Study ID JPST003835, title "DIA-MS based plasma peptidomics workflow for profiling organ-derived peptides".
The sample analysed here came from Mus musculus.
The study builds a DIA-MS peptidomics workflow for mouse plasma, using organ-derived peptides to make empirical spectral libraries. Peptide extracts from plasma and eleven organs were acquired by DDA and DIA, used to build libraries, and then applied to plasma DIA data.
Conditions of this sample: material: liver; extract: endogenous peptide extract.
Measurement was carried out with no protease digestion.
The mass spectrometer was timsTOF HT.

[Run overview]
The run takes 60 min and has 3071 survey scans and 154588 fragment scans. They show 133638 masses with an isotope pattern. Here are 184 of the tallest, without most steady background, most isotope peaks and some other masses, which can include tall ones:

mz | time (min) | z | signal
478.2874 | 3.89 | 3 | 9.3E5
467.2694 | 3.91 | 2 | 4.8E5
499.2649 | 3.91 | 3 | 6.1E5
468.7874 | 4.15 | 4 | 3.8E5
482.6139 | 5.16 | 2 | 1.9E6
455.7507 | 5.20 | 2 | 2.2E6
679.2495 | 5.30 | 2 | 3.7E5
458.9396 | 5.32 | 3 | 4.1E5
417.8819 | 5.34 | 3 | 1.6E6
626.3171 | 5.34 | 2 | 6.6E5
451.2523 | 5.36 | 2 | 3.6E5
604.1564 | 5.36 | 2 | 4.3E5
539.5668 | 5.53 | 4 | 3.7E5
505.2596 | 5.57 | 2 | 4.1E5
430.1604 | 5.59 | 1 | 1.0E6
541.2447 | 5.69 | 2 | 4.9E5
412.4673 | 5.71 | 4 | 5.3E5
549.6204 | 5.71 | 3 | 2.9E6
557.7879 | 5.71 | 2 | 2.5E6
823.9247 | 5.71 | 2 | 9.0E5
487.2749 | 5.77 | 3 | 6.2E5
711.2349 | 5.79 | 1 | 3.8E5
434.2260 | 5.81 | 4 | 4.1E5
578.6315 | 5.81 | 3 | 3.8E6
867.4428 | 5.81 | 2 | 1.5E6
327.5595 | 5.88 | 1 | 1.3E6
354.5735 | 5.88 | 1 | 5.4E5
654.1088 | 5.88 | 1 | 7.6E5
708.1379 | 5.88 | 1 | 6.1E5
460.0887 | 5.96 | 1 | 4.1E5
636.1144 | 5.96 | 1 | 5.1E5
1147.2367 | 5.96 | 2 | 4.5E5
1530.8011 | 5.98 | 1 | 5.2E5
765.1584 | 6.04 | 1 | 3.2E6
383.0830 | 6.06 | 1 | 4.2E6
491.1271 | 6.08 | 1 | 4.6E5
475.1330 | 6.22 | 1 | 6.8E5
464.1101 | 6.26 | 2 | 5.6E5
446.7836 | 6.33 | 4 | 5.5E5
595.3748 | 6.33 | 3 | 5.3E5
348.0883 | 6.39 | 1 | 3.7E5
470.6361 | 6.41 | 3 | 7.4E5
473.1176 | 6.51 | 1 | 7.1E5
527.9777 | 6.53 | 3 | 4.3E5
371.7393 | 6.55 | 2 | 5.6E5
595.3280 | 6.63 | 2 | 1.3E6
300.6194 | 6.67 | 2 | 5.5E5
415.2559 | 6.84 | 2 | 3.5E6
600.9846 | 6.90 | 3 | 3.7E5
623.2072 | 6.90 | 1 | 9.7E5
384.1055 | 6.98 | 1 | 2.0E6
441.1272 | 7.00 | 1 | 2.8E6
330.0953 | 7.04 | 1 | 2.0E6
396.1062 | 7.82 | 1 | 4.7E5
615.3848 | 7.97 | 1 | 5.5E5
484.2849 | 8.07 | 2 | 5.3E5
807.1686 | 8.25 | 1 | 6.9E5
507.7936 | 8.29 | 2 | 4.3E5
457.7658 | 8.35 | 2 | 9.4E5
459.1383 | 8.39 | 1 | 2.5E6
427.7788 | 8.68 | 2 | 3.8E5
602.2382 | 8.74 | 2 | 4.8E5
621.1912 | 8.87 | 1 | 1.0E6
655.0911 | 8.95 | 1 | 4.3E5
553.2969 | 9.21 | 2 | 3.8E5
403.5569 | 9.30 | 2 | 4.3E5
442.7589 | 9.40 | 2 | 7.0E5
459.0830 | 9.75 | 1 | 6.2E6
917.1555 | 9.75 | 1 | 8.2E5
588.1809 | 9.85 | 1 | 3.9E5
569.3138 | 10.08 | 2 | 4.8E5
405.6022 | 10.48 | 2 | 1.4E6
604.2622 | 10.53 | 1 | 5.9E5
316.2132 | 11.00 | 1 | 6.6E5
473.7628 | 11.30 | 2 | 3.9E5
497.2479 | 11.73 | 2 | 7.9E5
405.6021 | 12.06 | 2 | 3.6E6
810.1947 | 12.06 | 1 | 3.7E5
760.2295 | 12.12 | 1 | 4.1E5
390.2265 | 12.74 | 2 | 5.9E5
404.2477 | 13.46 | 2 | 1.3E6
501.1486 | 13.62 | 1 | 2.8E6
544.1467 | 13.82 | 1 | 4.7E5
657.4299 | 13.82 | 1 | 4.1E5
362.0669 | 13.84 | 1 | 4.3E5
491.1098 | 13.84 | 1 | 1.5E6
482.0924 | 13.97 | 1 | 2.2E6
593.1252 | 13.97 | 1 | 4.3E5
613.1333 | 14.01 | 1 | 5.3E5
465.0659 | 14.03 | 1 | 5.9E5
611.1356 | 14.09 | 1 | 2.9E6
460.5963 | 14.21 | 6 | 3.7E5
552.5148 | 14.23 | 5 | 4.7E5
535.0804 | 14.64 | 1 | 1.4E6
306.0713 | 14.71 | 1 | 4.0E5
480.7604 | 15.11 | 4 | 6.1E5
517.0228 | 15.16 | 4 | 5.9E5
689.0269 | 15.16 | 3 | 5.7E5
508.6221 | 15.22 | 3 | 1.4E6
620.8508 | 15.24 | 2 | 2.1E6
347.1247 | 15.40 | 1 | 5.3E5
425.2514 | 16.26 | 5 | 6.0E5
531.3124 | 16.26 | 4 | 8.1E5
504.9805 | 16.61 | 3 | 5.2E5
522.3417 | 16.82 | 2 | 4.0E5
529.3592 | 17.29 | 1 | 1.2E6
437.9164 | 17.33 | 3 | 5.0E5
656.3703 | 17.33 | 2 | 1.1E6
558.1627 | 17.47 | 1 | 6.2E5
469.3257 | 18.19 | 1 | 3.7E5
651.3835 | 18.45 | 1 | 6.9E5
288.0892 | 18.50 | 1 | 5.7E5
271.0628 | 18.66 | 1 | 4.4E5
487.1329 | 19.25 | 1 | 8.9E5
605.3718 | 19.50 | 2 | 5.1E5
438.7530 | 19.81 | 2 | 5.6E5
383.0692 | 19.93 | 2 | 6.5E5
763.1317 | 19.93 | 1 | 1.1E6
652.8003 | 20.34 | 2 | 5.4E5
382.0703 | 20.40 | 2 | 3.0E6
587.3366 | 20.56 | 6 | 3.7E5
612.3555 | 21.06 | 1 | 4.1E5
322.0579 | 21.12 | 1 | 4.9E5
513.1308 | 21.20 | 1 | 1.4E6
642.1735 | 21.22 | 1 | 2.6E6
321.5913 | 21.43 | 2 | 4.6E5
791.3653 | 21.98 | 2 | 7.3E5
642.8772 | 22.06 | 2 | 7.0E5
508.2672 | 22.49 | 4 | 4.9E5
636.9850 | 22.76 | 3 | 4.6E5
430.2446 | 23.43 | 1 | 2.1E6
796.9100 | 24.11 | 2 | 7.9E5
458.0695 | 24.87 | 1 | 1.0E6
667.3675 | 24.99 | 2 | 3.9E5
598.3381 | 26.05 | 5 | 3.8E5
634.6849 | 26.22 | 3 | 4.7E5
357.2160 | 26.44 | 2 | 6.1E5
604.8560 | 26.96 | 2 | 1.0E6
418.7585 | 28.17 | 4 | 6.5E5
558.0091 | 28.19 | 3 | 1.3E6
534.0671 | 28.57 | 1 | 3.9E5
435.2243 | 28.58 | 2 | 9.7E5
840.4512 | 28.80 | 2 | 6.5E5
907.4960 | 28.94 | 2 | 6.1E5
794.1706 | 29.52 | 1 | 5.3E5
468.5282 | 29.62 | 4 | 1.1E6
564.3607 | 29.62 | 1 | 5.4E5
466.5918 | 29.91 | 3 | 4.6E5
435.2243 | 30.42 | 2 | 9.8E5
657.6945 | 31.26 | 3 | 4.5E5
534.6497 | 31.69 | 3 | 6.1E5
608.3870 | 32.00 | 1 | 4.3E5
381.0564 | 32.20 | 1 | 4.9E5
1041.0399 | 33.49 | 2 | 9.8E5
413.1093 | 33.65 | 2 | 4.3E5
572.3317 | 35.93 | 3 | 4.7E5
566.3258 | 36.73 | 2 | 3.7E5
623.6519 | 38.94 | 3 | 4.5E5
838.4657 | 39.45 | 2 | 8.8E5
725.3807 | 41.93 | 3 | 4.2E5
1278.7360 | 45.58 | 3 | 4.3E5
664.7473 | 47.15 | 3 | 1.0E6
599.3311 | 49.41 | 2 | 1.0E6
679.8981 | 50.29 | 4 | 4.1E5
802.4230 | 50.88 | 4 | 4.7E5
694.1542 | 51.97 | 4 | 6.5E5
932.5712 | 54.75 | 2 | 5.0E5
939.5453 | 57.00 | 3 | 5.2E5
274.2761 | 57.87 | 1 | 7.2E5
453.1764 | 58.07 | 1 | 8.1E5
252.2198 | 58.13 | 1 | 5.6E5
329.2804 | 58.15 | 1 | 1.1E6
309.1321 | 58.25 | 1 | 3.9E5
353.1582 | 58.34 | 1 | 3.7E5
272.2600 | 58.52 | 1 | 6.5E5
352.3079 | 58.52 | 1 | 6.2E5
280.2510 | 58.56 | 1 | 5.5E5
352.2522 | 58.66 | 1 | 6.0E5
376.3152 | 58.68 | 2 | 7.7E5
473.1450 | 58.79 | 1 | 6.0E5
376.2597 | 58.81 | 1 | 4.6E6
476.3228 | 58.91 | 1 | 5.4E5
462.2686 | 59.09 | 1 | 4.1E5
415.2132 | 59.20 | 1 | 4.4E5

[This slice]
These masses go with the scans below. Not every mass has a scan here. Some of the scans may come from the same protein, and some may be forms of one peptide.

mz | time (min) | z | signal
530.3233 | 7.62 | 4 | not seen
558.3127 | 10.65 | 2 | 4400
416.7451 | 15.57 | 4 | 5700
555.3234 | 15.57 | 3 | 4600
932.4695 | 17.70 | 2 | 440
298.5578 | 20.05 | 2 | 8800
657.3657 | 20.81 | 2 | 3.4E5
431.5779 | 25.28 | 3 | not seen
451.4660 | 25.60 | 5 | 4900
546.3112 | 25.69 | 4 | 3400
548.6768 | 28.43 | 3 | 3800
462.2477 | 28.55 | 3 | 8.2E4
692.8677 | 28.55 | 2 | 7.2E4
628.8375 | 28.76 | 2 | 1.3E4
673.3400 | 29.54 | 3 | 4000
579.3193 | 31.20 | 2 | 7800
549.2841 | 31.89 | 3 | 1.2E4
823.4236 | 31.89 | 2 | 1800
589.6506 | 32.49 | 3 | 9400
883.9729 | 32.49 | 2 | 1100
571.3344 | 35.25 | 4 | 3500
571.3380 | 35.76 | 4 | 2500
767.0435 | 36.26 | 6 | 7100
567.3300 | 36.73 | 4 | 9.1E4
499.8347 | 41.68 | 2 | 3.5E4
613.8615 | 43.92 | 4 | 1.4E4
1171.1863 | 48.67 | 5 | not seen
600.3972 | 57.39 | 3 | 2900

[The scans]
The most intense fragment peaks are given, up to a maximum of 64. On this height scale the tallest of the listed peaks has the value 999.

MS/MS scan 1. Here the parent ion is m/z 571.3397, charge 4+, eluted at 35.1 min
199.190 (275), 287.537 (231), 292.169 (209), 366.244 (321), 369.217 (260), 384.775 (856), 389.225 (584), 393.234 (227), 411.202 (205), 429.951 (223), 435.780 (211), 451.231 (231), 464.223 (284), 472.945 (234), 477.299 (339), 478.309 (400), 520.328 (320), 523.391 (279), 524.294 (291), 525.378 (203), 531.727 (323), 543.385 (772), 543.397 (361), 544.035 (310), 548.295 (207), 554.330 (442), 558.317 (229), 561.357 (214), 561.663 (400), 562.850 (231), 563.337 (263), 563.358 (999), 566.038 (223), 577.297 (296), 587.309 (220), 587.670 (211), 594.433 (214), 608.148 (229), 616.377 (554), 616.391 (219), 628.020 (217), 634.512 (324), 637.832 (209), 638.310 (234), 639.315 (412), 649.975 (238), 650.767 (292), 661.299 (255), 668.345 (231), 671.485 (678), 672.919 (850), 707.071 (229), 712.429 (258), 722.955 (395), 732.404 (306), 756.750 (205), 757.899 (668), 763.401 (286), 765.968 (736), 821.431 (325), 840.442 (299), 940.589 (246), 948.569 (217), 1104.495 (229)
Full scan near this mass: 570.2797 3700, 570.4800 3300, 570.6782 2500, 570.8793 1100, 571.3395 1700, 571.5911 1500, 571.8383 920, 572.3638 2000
Marked peaks: 543.385: y5 | 671.485: y6 +K | 384.775: y7^2 +P | 940.589: y9 +GD | 616.377: y11^2 +YK | 672.919: y12^2 +L | 765.968: y14^2 +SV | 712.429: y19^3 | 389.225: b3 +M[+15.9949]KL | 639.315: b5 +YS | 757.899: b13^2 | 821.431: b7-H2O
Rank 1: M[+15.9949]KLYSLSVLYKGDPKAVLLK
Estimated probability: 0.99

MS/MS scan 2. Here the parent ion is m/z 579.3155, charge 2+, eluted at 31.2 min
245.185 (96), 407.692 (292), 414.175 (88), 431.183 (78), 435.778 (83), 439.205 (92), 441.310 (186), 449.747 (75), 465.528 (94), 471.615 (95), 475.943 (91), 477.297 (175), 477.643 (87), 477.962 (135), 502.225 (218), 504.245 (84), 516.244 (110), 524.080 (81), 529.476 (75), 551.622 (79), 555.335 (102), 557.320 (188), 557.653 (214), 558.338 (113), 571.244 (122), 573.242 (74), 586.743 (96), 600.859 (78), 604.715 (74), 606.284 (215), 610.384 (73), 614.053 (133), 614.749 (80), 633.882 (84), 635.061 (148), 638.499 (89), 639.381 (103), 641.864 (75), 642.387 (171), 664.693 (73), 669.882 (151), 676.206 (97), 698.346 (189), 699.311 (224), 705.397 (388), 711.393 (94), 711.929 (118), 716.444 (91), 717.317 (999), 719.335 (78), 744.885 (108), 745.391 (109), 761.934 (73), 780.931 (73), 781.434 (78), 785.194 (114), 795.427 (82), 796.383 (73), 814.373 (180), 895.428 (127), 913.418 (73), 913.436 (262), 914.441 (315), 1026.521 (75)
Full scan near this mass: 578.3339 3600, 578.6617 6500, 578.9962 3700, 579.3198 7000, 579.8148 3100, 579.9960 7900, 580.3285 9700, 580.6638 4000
Marked peaks: 245.185: y2 +LL | 441.310: y4 +PV | 431.183: b4 | 502.225: b5 +A | 717.317: b8 +SGA | 814.373: b9 +P | 913.436: b10 +V | 1026.521: b11 +L | 571.244: b6-H2O | 699.311: b8-H2O | 895.428: b10-H2O
Rank 1: SQQSASGAPVLL
Estimated probability: 0.99

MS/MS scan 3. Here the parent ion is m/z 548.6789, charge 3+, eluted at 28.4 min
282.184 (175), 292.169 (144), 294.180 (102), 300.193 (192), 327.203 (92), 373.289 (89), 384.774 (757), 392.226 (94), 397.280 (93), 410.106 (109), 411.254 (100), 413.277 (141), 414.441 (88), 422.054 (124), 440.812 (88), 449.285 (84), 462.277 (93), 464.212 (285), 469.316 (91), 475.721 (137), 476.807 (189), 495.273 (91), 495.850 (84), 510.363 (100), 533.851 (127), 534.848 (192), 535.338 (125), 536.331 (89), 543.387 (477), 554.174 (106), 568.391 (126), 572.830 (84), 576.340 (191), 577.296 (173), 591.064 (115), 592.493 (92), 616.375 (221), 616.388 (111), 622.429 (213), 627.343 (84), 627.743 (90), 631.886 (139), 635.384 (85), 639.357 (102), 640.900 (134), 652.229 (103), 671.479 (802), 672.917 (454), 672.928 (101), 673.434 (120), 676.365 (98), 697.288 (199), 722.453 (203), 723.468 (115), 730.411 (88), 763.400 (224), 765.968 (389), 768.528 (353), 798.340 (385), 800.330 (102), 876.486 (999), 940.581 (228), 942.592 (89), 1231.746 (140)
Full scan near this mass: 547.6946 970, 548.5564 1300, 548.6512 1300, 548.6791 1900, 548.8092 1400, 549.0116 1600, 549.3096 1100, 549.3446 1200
Compared with scan 1, this peptide measures about 638.31 Da lighter. Shared peaks include scan 1's y5, y6, y7^2, y9, y11^2, y12^2 and y14^2.
Marked peaks: 543.387: y5 | 671.479: y6 +K | 768.528: y7 +P | 384.774: y7^2 | 940.581: y9 +GD | 534.848: y10^2 +K | 1231.746: y11 +Y | 616.375: y11^2 | 672.917: y12^2 +L | 722.453: y13^2 +V | 765.968: y14^2 +S | 300.193: b3 +LSV | 413.277: b4 +L | 576.340: b5 +Y | 876.486: b8 +KGD | 282.184: b3-H2O | 292.169: int YK | 397.280: int AVLL | 464.212: int YKGD | 622.429: int PKAVLL
Rank 1: LSVLYKGDPKAVLLK
Estimated probability: 0.99

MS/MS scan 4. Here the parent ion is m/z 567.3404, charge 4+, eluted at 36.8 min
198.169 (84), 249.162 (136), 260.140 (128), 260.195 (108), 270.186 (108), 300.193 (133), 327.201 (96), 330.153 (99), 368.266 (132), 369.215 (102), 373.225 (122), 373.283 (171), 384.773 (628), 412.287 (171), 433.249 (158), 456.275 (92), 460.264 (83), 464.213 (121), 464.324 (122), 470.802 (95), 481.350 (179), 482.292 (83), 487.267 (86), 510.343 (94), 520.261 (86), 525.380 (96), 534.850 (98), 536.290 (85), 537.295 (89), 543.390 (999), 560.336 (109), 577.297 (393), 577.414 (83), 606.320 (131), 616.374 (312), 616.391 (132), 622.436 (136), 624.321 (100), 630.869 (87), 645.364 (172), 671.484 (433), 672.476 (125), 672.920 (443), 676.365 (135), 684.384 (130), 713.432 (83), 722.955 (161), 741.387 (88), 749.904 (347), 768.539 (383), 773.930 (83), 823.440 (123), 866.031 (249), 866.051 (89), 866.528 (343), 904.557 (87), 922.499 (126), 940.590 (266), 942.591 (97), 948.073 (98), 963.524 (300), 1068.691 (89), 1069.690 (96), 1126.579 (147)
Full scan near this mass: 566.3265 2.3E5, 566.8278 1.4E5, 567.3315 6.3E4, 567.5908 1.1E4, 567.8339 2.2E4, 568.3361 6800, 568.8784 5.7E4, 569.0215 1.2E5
Compared with scan 1, the neutral mass is about 16.00 Da lighter. Recurring here: scan 1's y5, y6, y7^2, y9, y11^2 and y12^2. Shifted by that mass, divided by the ion's charge: that scan's b3 to 373.225, b13^2 to 749.904.
Marked peaks: 260.195: y2 +LK | 373.283: y3 +L | 543.390: y5 +AV | 671.484: y6 +K | 768.539: y7 +P | 384.773: y7^2 | 940.590: y9 +GD | 470.802: y9^2 | 1068.691: y10 +K | 534.850: y10^2 | 616.374: y11^2 +Y | 672.920: y12^2 +L | 866.031: y16^2 | 260.140: b2 +MK | 373.225: b3 +L | 536.290: b4 +Y | 823.440: b7 +SLS | 922.499: b8 +V | 749.904: b13^2 | 866.528: y8-NH3 | 713.432: y13-H2O^2 | 741.387: b13-NH3^2 | 300.193: int LSV | 464.213: int YKGD | 622.436: int PKAVLL | 1069.690: y10 iso1
Rank 1: MKLYSLSVLYKGDPKAVLLK
Estimated probability: 0.99

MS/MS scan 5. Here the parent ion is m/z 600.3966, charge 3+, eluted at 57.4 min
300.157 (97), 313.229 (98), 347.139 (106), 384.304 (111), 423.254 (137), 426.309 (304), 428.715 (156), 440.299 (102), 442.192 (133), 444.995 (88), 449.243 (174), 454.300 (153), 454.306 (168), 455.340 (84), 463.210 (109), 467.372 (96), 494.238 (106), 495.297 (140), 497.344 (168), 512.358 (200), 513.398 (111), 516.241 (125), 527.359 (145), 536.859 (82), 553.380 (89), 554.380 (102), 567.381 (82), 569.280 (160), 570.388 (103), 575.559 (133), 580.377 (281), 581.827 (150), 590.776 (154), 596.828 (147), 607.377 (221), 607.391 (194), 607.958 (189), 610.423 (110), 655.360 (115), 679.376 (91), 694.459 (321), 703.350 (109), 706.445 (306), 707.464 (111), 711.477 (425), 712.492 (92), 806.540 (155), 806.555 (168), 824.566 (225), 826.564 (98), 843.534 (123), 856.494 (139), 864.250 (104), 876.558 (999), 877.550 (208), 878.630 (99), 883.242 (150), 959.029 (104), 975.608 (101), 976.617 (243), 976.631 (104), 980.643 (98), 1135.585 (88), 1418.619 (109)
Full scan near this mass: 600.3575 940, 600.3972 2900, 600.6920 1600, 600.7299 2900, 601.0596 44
Marked peaks: 423.254: y3 +LYK | 607.377: y5 +LA | 706.445: y6 +V | 876.558: y8 +GL | 975.608: y9 +V | 313.229: b3 +AKL | 426.309: b4 +L | 497.344: b5 +A | 610.423: b6 +L | 711.477: b7 +T | 824.566: b8 +L | 980.643: b10 +VG | 694.459: b7-NH3 | 806.555: b8-H2O
Rank 1: AKLLALTLVGLVLALYK
Estimated probability: 0.99

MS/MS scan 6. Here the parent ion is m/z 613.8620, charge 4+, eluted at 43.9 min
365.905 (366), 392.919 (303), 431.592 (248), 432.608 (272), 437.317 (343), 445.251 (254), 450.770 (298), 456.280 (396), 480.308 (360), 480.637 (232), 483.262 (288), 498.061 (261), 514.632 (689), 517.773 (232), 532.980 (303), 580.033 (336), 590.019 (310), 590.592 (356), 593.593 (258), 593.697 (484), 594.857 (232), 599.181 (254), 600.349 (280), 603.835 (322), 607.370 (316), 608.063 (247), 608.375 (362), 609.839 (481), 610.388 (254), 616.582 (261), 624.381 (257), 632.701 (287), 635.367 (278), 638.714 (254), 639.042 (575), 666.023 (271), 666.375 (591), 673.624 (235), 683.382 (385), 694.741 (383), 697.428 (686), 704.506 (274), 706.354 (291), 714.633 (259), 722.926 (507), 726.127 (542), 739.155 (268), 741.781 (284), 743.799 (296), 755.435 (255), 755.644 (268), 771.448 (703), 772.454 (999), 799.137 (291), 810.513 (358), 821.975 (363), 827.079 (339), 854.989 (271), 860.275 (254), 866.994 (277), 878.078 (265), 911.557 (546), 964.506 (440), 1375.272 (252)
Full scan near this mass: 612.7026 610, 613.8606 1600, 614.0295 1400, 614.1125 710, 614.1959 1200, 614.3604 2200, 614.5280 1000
Marked peaks: 706.354: y6 | 517.773: y9^2 +AKE | 609.839: y11^2 +LA | 666.375: y12^2 +I | 722.926: y13^2 +L | 771.448: y14^2 +P | 514.632: y14^3 | 821.975: y15^2 +T | 610.388: b6 | 697.428: b7 +S | 810.513: b8 +L | 911.557: b9 +T | 456.280: b9^2
Rank 1: LAKPLSSLTPLILAAKEAMKSNR
Estimated probability: 0.90

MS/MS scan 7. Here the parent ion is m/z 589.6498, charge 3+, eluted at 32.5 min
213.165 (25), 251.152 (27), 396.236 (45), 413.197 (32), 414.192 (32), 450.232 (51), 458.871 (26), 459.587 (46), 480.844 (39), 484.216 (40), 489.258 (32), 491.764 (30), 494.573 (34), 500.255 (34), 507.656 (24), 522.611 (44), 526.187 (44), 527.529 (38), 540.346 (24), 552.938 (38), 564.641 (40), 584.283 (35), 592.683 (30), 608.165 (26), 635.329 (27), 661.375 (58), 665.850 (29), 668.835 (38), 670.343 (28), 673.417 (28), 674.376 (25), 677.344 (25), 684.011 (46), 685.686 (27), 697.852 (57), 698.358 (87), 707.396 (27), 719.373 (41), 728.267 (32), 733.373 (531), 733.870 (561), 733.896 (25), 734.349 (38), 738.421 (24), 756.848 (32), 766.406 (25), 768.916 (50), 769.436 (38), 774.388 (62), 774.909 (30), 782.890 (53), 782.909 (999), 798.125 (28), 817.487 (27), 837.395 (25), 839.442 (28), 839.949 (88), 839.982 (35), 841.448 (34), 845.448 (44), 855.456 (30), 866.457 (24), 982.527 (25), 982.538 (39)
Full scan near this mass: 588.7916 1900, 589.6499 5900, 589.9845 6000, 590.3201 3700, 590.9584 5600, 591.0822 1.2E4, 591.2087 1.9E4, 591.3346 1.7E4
Marked peaks: 251.152: b2 +LH | 635.329: b5 +QQQ | 982.527: b8 +PLH | 491.764: b8^2 | 697.852: b11^2 +PEW | 733.373: b12^2 +A | 782.909: b13^2 +V | 839.442: b14^2 +L | 489.258: b4-H2O | 774.388: b13-NH3^2 | 698.358: b11^2 iso1 | 733.870: b12^2 iso1
Rank 1: LHQQQPLHPEWAVLA
Estimated probability: 0.99

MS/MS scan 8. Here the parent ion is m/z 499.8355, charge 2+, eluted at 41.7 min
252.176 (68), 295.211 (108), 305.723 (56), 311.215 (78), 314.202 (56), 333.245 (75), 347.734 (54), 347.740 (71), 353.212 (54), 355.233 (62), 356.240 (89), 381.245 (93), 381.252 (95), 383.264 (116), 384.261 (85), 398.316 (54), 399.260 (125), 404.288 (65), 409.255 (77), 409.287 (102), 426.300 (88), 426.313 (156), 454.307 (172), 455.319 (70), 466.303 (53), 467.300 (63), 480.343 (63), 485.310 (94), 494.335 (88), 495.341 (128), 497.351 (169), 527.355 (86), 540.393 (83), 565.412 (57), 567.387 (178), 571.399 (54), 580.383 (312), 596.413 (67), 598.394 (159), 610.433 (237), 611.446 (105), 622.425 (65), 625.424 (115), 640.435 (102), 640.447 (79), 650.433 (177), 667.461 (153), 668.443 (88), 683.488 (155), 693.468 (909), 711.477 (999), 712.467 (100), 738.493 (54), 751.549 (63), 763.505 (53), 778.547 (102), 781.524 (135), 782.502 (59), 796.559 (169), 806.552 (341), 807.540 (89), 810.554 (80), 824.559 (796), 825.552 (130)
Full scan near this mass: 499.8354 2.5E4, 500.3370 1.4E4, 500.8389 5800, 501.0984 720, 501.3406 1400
Relative to scan 5, this peptide measures about 800.51 Da lighter. Recurring here: scan 5's b4, b5, b6, b7 and b8.
Marked peaks: 426.313: b4 | 497.351: b5 +A | 610.433: b6 +L | 305.723: b6^2 | 711.477: b7 +T | 356.240: b7^2 | 824.559: b8 +L | 668.443: y7-H2O | 781.524: y8-H2O | 455.319: y9-H2O^2 | 295.211: b3-H2O | 409.287: b4-NH3 | 693.468: b7-H2O | 347.734: b7-NH3^2 | 806.552: b8-H2O | 807.540: b8-NH3 | 398.316: a4 | 683.488: a7
Rank 1: AKLLALTLVG
Estimated probability: 0.98

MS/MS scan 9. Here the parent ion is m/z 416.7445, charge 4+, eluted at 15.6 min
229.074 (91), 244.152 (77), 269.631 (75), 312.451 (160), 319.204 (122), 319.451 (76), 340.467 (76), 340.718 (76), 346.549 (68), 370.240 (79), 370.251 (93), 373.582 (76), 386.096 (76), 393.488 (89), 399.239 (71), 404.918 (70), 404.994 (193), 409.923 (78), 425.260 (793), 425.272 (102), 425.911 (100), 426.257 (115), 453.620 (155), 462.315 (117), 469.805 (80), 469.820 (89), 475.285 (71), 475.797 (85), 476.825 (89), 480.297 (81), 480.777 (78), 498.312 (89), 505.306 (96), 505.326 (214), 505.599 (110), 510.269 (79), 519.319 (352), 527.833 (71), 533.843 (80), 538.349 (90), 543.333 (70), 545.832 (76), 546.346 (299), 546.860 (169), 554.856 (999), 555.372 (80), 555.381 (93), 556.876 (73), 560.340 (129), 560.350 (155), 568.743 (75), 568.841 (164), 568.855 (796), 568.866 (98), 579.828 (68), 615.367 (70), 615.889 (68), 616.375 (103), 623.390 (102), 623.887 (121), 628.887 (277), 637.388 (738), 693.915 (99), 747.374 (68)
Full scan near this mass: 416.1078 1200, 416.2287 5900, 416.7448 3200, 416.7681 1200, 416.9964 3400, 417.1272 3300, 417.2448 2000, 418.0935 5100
Marked peaks: 399.239: b3 +ERL | 519.319: b9^2 | 346.549: b9^3 | 568.855: b10^2 +V | 637.388: b11^2 +H | 425.260: b11^3 | 693.915: b12^2 +L | 475.285: b8-NH3^2 | 560.340: b10-NH3^2
Rank 1: ERLIRRAAAVHLMQ
Estimated probability: 0.90

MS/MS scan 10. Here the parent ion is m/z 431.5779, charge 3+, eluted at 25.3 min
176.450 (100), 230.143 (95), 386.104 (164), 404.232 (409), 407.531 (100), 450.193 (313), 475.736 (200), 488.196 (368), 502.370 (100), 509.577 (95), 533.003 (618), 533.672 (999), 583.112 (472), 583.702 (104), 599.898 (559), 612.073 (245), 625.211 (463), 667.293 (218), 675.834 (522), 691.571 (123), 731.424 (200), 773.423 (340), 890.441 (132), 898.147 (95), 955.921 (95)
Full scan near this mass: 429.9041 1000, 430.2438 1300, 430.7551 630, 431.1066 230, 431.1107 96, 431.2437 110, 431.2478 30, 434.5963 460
Marked peaks: none
Rank 1: unassigned

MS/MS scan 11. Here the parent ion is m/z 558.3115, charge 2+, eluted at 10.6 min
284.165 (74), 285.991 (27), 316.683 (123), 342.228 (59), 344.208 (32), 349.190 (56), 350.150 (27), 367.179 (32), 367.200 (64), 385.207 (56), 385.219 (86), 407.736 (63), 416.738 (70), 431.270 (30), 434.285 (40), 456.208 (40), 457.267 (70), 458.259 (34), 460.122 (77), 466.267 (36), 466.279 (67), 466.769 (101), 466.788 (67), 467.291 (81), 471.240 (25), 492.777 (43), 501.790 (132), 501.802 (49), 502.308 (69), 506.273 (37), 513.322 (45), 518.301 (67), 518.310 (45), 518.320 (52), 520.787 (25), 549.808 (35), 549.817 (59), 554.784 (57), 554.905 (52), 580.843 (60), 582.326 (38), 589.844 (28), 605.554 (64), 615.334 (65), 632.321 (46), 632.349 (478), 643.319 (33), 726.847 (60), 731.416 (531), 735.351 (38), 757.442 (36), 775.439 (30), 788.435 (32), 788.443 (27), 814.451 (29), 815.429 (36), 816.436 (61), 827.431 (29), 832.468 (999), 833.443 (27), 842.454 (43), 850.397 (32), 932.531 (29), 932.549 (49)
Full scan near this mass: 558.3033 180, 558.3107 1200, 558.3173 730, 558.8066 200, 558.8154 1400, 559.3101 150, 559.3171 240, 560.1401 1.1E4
Marked peaks: 431.270: y4 | 518.301: y5 +S | 632.349: y6 +N | 316.683: y6^2 | 731.416: y7 +V | 832.468: y8 +T | 416.738: y8^2 | 466.267: y9^2 +V | 501.790: y10^2 +A | 284.165: b3 +[+42.0106]-AAV | 385.207: b4 +T | 520.787: b10^2 | 342.228: y3-H2O | 814.451: y8-H2O | 815.429: y8-NH3 | 407.736: y8-H2O^2 | 457.267: y9-H2O^2 | 492.777: y10-H2O^2 | 367.200: b4-H2O | 549.808: precursor-NH3^2
Rank 1: [+42.0106]-AAVTVNSAKRG
Estimated probability: 0.99

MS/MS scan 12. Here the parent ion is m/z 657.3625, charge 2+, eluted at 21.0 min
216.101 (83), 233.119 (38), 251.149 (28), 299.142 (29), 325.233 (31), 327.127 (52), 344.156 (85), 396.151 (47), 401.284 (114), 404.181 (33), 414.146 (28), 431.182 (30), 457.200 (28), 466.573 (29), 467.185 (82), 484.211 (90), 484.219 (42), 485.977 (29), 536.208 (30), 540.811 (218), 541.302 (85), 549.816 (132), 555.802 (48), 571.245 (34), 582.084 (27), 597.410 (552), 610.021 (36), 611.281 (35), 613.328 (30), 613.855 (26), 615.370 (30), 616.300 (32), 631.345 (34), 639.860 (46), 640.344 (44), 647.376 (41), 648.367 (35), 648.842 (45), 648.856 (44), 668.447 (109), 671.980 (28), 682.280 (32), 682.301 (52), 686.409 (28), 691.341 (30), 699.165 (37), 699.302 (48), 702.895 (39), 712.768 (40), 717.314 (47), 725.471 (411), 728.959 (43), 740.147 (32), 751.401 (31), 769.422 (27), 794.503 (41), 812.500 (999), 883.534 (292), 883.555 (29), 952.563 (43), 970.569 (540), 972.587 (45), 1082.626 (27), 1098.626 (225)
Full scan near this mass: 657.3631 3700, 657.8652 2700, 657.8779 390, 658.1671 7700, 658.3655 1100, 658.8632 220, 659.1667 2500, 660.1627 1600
Relative to scan 2, the neutral mass is about 156.09 Da heavier. The peaks in common include that scan's b4 and b8. Moved by the same mass: scan 2's y2 to 401.284 (y3 here), y4 to 597.410 (y5 here).
Marked peaks: 401.284: y3 +LLR | 597.410: y5 +PV | 668.447: y6 +A | 725.471: y7 +G | 812.500: y8 +S | 883.534: y9 +A | 970.569: y10 +S | 1098.626: y11 +Q | 549.816: y11^2 | 613.855: y12^2 +Q | 216.101: b2 +SQ | 344.156: b3 +Q | 431.182: b4 +S | 717.314: b8 | 794.503: y8-H2O | 952.563: y10-H2O | 540.811: y11-H2O^2 | 541.302: y11-NH3^2 | 327.127: b3-NH3 | 484.219: b5-H2O | 571.245: b6-H2O | 699.302: b8-H2O | 648.367: precursor-H2O^2 | 648.856: precursor-NH3^2
Rank 1: SQQSASGAPVLLR
Estimated probability: 0.99

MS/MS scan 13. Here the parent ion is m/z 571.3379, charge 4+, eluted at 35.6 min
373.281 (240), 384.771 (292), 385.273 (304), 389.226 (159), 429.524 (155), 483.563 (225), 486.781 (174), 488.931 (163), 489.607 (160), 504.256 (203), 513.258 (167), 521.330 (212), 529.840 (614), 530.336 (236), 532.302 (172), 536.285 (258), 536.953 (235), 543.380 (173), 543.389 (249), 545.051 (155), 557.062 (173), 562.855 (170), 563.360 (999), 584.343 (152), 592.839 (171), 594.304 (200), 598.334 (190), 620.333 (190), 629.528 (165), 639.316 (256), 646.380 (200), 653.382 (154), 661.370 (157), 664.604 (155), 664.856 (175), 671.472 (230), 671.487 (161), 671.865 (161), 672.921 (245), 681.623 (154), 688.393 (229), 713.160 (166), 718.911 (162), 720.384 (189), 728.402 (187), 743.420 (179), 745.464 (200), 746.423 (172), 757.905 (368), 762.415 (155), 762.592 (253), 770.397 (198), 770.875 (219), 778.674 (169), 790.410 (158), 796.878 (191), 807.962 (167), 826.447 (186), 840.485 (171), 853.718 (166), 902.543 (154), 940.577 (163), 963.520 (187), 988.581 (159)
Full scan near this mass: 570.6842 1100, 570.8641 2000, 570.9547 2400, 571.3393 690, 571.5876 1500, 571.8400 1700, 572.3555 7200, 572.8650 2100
The same precursor as scan 1 and at about the same time. The peaks in common include that scan's b3, b5, b13^2, y5, y6, y7^2, y9 and y12^2.
Marked peaks: 373.281: y3 +LLK | 543.389: y5 +AV | 671.487: y6 +K | 384.771: y7^2 +P | 940.577: y9 +GD | 672.921: y12^2 +LYK | 389.226: b3 +M[+15.9949]KL | 639.316: b5 +YS | 671.865: b11^2 | 757.905: b13^2 +GD
Rank 1: M[+15.9949]KLYSLSVLYKGDPKAVLLK
Estimated probability: 0.90

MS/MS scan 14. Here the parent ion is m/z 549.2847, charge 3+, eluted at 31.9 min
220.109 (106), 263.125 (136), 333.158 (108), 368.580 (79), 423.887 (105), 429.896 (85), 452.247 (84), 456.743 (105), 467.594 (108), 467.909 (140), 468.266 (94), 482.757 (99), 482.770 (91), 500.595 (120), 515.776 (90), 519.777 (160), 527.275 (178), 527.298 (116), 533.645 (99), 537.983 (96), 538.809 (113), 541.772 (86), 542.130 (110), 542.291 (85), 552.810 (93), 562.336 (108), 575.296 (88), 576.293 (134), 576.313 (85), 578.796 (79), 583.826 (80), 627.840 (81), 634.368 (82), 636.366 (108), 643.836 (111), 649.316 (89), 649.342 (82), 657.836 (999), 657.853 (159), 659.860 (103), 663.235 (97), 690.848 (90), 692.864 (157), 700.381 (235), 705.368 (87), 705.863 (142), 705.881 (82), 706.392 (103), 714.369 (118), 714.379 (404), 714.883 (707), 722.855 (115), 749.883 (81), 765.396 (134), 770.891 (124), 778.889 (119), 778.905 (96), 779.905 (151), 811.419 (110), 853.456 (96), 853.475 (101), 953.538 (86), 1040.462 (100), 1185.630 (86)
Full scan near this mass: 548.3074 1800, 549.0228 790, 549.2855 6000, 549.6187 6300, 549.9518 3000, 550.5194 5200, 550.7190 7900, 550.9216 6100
Marked peaks: 692.864: y14^2 | 749.883: y15^2 +N | 333.158: b3 +FNA | 811.419: b8 | 519.777: b11^2 +GLG | 1185.630: b12 +F | 657.836: b13^2 +E | 714.379: b14^2 +L | 778.889: b15^2 +E | 482.757: b10-NH3^2 | 649.316: b13-NH3^2 | 705.368: b14-H2O^2 | 705.863: b14-NH3^2
Rank 1: FNAGGHKVGLGFELEA
Estimated probability: 0.99

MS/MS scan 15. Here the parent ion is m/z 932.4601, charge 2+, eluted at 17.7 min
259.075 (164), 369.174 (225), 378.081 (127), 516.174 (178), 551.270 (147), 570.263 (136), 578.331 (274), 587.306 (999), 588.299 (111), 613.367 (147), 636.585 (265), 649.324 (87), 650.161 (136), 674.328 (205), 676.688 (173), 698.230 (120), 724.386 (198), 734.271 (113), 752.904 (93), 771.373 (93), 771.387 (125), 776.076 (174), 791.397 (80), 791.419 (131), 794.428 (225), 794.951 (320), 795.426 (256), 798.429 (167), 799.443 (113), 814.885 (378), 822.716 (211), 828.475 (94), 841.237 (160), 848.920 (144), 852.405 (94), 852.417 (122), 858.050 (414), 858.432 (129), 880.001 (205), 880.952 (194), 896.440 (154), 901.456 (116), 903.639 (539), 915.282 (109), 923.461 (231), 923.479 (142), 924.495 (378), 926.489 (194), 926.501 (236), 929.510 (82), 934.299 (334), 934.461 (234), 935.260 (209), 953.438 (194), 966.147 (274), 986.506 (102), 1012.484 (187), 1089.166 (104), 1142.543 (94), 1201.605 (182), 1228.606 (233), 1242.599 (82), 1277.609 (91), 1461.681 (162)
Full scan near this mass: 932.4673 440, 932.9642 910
Marked peaks: 587.306: y6 | 674.328: y7 +S | 771.387: y8 +P | 858.432: y9 +S | 1012.484: y11 +GP | 1242.599: y13 +TE | 852.417: b8 | 1277.609: b13 | 1461.681: b15 +PS | 771.373: b16-NH3^2 | 814.885: b17-NH3^2 | 923.461: precursor-H2O^2 | 369.174: int PSPS
Rank 1: VHQSVATEGPSPSPSPSLS
Estimated probability: 0.90

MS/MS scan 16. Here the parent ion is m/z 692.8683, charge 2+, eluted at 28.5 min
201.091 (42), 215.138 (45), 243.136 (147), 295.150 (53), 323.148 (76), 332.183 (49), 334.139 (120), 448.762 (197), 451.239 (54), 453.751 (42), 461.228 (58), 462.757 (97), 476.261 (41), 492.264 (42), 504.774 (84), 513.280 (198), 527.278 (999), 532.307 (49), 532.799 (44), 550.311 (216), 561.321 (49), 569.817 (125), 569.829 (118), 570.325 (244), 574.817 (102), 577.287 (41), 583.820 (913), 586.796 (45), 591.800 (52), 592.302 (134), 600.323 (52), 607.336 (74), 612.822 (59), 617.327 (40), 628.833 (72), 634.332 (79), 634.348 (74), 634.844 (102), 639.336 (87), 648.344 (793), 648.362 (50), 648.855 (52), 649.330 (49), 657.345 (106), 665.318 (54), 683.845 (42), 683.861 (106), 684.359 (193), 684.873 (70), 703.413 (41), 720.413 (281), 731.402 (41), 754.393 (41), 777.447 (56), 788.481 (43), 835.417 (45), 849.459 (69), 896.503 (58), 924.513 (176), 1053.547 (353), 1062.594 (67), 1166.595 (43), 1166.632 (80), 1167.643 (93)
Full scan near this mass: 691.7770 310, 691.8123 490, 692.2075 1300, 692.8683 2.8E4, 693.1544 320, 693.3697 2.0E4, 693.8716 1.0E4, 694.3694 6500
Compared with scan 14, this peptide measures about 261.11 Da lighter. Moved by the same mass, divided by the ion's charge: that scan's b8 to 550.311 (b6 here), b12 to 924.513 (b10 here), b13^2 to 527.278 (b11^2 here), b14^2 to 583.820 (b12^2 here), b15^2 to 648.344 (b13^2 here).
Marked peaks: 332.183: y3 +LEA | 461.228: y4 +E | 665.318: y6 +GF | 835.417: y8 +GL | 1062.594: y10 +KV | 600.323: y11^2 +H | 628.833: y12^2 +G | 657.345: y13^2 +G | 323.148: b4 | 451.239: b5 +K | 550.311: b6 +V | 607.336: b7 +G | 720.413: b8 +L | 777.447: b9 +G | 924.513: b10 +F | 462.757: b10^2 | 1053.547: b11 +E | 527.278: b11^2 | 1166.632: b12 +L | 583.820: b12^2 | 648.344: b13^2 +E | 201.091: y2-H2O | 591.800: y11-NH3^2 | 532.307: b6-H2O | 453.751: b10-H2O^2 | 574.817: b12-H2O^2 | 639.336: b13-H2O^2 | 295.150: a4 | 683.861: precursor-H2O^2 | 684.359: precursor-NH3^2 | 215.138: int EL-CO | 243.136: int EL | 334.139: int GFE | 1167.643: b12 iso1
Rank 1: AGGHKVGLGFELEA
Estimated probability: 0.99

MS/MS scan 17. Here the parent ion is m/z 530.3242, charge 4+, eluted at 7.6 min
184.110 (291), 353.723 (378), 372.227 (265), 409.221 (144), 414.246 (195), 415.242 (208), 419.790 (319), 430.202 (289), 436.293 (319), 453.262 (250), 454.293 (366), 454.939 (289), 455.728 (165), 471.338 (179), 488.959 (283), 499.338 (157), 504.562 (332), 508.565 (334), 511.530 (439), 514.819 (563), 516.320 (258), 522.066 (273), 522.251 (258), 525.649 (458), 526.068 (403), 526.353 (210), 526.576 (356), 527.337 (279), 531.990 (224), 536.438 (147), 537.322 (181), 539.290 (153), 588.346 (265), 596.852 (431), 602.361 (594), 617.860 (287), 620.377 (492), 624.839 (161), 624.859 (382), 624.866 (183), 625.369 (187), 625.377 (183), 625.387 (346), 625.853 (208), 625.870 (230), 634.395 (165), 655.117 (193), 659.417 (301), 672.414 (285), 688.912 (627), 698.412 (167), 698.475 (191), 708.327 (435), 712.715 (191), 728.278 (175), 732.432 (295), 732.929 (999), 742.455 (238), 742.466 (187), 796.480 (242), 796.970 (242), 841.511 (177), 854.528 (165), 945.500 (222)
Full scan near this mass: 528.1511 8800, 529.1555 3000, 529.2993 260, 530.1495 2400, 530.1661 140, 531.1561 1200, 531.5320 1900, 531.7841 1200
Marked peaks: 514.819: y9^2 | 624.859: y11^2 +GY | 688.912: y12^2 +K | 732.432: y13^2 +S | 796.480: y14^2 +K | 508.565: y18^4 | 414.246: b4 | 527.337: b5 +I | 742.455: b7 +KS | 602.361: b11^2 | 499.338: a5 | 526.068: precursor-NH3^4
Rank 1: SRGIIKSKGYILQAKRRGS
Estimated probability: 0.90

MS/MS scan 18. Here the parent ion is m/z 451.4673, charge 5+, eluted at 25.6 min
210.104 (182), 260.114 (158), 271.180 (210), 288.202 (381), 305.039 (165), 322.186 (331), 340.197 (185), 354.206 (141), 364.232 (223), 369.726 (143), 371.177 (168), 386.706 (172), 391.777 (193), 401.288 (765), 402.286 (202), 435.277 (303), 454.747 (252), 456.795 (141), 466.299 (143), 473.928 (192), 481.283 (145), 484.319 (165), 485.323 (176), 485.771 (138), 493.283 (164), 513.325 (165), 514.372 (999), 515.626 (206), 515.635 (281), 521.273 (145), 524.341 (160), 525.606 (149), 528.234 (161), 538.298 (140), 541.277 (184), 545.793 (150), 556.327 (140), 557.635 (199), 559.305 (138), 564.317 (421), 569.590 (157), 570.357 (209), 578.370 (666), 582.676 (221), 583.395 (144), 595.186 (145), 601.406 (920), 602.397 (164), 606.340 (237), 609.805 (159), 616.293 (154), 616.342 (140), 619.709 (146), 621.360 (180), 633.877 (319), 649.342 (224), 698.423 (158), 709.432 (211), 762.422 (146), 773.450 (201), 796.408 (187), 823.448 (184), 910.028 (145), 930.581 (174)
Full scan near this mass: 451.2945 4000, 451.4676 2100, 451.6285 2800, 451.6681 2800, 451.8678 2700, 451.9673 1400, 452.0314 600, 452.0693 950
Marked peaks: 288.202: y2 +LR | 401.288: y3 +L | 514.372: y4 +L | 601.406: y5 +S | 930.581: y8 +NSK | 578.370: y10^2 +PK | 910.028: y15^2 | 322.186: b3 +AHL | 435.277: b4 +I | 564.317: b5 +E | 823.448: b7 +KM | 485.771: b8^2 +F | 271.180: y2-NH3 | 583.395: y5-H2O | 633.877: y11-NH3^2 | 541.277: b9-NH3^2 | 340.197: int PKN | 484.319: int LIEK
Rank 1: AHLIEKMFQPKNSKSLLLR
Estimated probability: 0.99

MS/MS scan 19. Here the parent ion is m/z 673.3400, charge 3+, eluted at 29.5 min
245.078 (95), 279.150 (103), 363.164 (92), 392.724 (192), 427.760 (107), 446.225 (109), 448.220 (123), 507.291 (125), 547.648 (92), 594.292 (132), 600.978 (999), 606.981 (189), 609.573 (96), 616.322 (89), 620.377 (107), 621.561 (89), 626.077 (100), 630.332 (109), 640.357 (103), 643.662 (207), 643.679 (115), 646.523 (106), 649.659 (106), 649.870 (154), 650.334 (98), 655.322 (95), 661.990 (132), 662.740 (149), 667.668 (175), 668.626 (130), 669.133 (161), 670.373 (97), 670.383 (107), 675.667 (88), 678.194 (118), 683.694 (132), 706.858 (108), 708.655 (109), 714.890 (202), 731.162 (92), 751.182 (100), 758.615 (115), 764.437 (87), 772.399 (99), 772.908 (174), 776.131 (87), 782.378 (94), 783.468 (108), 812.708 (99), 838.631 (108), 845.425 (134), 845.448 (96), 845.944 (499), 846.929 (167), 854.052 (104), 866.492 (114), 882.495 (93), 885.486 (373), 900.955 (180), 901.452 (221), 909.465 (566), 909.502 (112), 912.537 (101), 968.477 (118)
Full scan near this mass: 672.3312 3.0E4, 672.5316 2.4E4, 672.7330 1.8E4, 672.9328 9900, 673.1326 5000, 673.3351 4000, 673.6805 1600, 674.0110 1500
Marked peaks: 885.486: y8 | 507.291: y9^2 +K | 649.870: y11^2 +WV | 845.448: y14^2 +FDE | 909.465: y15^2 +Q | 649.659: y16^3 +E | 900.955: y15-NH3^2 | 667.668: precursor-NH3^3 | 901.452: y15-NH3^2 iso1
Rank 1: AEQFDEWVKPKDMLGPK
Estimated probability: 0.90

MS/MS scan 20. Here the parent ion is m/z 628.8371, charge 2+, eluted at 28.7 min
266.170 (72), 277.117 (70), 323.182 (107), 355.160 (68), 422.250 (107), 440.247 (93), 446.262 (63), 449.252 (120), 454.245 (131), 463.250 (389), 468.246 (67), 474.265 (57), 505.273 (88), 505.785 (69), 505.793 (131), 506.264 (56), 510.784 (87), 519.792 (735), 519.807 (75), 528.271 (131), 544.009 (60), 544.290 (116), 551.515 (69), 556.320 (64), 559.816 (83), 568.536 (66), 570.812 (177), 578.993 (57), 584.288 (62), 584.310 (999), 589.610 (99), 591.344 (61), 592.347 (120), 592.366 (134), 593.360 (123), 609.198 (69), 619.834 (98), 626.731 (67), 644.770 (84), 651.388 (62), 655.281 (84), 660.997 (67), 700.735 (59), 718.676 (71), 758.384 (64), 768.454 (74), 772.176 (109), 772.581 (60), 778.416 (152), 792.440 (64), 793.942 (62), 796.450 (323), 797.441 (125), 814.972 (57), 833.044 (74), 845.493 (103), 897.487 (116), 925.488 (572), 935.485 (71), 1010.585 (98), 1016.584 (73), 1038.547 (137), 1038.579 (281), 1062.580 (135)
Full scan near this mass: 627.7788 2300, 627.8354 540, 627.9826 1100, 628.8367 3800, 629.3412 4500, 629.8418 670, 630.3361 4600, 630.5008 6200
Relative to scan 16, the neutral mass is about 128.06 Da lighter. Shared peaks include scan 16's y10. Shifted by that mass, divided by the ion's charge: that scan's b5 to 323.182 (b3 here), b6 to 422.250 (b4 here), b10 to 796.450 (b8 here), b11 to 925.488 (b9 here), b11^2 to 463.250 (b9^2 here).
Marked peaks: 1062.580: y10 | 323.182: b3 +GHK | 422.250: b4 +V | 592.366: b6 +GL | 796.450: b8 +GF | 925.488: b9 +E | 463.250: b9^2 | 1038.579: b10 +L | 519.792: b10^2 | 584.310: b11^2 +E | 454.245: b9-H2O^2 | 510.784: b10-H2O^2 | 768.454: a8 | 1010.585: a10 | 619.834: precursor-H2O^2 | 277.117: int FE
Rank 1: GHKVGLGFELEA
Estimated probability: 0.99

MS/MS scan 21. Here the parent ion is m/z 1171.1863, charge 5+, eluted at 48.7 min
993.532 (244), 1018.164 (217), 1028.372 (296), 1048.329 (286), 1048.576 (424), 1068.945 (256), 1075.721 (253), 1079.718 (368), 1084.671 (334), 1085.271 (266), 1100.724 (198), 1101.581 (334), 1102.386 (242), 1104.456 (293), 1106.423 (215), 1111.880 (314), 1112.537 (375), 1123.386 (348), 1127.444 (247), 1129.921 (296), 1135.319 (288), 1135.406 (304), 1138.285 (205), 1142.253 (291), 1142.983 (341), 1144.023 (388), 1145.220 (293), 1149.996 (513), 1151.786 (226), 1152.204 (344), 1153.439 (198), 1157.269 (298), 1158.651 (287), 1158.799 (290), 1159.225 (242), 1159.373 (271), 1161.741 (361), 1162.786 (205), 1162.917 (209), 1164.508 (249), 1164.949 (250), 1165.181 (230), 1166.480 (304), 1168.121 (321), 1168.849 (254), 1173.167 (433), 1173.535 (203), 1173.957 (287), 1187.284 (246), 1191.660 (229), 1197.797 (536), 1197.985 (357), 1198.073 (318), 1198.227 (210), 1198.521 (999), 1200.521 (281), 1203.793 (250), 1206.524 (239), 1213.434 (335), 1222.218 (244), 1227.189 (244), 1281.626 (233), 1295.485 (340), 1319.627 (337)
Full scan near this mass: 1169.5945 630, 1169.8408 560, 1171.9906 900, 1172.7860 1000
Marked peaks: none
Rank 1: none found

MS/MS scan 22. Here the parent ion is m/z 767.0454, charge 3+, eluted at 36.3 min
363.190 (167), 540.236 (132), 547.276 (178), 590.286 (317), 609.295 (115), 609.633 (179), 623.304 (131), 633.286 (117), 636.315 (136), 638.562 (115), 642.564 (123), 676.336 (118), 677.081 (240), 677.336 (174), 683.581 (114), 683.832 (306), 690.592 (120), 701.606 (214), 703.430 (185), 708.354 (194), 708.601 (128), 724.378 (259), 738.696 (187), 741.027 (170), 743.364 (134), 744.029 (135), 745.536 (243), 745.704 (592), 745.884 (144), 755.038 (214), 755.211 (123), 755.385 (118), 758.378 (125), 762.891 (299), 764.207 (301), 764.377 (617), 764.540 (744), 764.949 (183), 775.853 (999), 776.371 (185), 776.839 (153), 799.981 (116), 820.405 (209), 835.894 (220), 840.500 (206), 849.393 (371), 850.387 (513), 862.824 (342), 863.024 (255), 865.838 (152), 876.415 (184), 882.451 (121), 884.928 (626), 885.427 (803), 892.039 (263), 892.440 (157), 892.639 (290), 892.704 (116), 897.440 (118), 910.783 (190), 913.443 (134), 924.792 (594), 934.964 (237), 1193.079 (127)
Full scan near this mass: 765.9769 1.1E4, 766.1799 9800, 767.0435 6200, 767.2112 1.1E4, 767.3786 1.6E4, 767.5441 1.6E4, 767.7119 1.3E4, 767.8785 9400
Marked peaks: 885.427: b8
Rank 1: TLSDLPEESFELSTTTLSSLE
Estimated probability: 0.35

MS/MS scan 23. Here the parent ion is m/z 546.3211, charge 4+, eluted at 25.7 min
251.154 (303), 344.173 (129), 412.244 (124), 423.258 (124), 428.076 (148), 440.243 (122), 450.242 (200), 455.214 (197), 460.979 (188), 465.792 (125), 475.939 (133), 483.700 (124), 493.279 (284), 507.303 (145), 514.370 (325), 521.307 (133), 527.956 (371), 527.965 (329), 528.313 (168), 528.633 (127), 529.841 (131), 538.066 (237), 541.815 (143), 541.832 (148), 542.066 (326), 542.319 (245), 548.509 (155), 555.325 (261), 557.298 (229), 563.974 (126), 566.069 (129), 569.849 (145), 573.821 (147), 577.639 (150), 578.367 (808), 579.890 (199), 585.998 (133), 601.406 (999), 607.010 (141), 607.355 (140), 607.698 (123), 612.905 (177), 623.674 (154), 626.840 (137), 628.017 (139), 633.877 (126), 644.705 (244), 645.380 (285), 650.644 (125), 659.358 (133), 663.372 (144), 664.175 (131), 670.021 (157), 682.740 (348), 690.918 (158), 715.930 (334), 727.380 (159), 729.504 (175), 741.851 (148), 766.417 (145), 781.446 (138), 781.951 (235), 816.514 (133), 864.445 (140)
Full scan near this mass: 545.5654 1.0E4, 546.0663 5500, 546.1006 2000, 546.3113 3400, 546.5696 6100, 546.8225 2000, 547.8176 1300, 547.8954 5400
Against scan 18, the neutral mass is about 71.04 Da lighter. Shared peaks include scan 18's y4, y5 and y10^2. Shifted by that mass, divided by the ion's charge: scan 18's b5 to 493.279 (b4 here), b8^2 to 450.242 (b7^2 here).
Marked peaks: 514.370: y4 | 601.406: y5 +S | 729.504: y6 +K | 816.514: y7 +S | 465.792: y8^2 +N | 529.841: y9^2 +K | 578.367: y10^2 +P | 715.930: y12^2 +FQ | 781.446: y13^2 +M | 521.307: y13^3 | 607.010: y15^3 +EK | 644.705: y16^3 +I | 251.154: b2 +HL | 493.279: b4 +IE | 450.242: b7^2 +KMF | 626.840: b10^2 +QPK | 727.380: b12^2 +NS | 527.956: b13^3 +K | 569.849: y10-NH3^2 | 633.877: y11-NH3^2 | 541.815: precursor-H2O^4 | 542.066: precursor-NH3^4 | 555.325: int PKNSK | 542.319: precursor-NH3^4 iso1 | 781.951: y13^2 iso1
Rank 1: HLIEKMFQPKNSKSLLLR
Estimated probability: 0.99

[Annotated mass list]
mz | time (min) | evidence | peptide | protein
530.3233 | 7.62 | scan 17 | SRGIIKSKGYILQAKRRGS | Gclm
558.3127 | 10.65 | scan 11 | [+42.0106]-AAVTVNSAKRG | Mthfs
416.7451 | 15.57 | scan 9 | ERLIRRAAAVHLMQ | Ttc38
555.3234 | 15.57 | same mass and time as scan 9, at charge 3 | ERLIRRAAAVHLMQ | Ttc38
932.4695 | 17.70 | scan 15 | VHQSVATEGPSPSPSPSLS | Ndufs7
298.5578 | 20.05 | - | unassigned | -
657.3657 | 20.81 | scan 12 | SQQSASGAPVLLR | Ethe1
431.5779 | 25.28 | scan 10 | unassigned | -
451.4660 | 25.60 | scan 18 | AHLIEKMFQPKNSKSLLLR | Mmut
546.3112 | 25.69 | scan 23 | HLIEKMFQPKNSKSLLLR | Mmut
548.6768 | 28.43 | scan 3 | LSVLYKGDPKAVLLK | Ykt6
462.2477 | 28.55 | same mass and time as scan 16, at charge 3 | AGGHKVGLGFELEA | Vdac3
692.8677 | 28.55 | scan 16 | AGGHKVGLGFELEA | Vdac3
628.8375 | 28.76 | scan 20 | GHKVGLGFELEA | Vdac3
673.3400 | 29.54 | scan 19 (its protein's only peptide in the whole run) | AEQFDEWVKPKDMLGPK | Fh (rests on one peptide)
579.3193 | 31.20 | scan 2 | SQQSASGAPVLL | Ethe1
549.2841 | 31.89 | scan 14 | FNAGGHKVGLGFELEA | Vdac3
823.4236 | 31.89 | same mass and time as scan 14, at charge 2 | FNAGGHKVGLGFELEA | Vdac3
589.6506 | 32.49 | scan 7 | LHQQQPLHPEWAVLA | Mmut
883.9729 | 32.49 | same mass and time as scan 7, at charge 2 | LHQQQPLHPEWAVLA | Mmut
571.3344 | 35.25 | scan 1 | M[+15.9949]KLYSLSVLYKGDPKAVLLK | Ykt6
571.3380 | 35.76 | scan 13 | M[+15.9949]KLYSLSVLYKGDPKAVLLK | Ykt6
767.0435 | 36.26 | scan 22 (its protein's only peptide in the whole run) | TLSDLPEESFELSTTTLSSLE (only a guess) | Ankrd31, if the peptide is right (rests on one peptide)
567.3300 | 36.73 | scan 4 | MKLYSLSVLYKGDPKAVLLK | Ykt6
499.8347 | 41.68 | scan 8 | AKLLALTLVG | Pon1
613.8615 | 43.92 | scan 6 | LAKPLSSLTPLILAAKEAMKSNR | Pak2
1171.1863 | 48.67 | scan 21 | unassigned | -
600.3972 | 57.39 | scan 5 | AKLLALTLVGLVLALYK | Pon1

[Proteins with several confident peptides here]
- Scans 1, 3, 4 and 13: 2 peptides of Synaptobrevin homolog YKT6 (Ykt6, Q9CQW1). These scans cover residues 1-20 of its 198 residues.
- Scans 2 and 12: 2 peptides of Persulfide dioxygenase ETHE1, mitochondrial (Ethe1, Q9DCM0). These scans cover residues 14-26 of its 254 residues.
- Scans 5 and 8: 2 peptides of Serum paraoxonase/arylesterase 1 (Pon1, P52430). These scans cover residues 2-18 of its 355 residues.
- Scans 7, 18 and 23: 3 peptides of Methylmalonyl-CoA mutase, mitochondrial (Mmut, P16332). These scans cover residues 31-45 and 328-346 of its 748 residues.
- Scans 14, 16 and 20: 3 peptides of Non-selective voltage-gated ion channel VDAC3 (Vdac3, Q60931). These scans cover residues 268-283 of its 283 residues.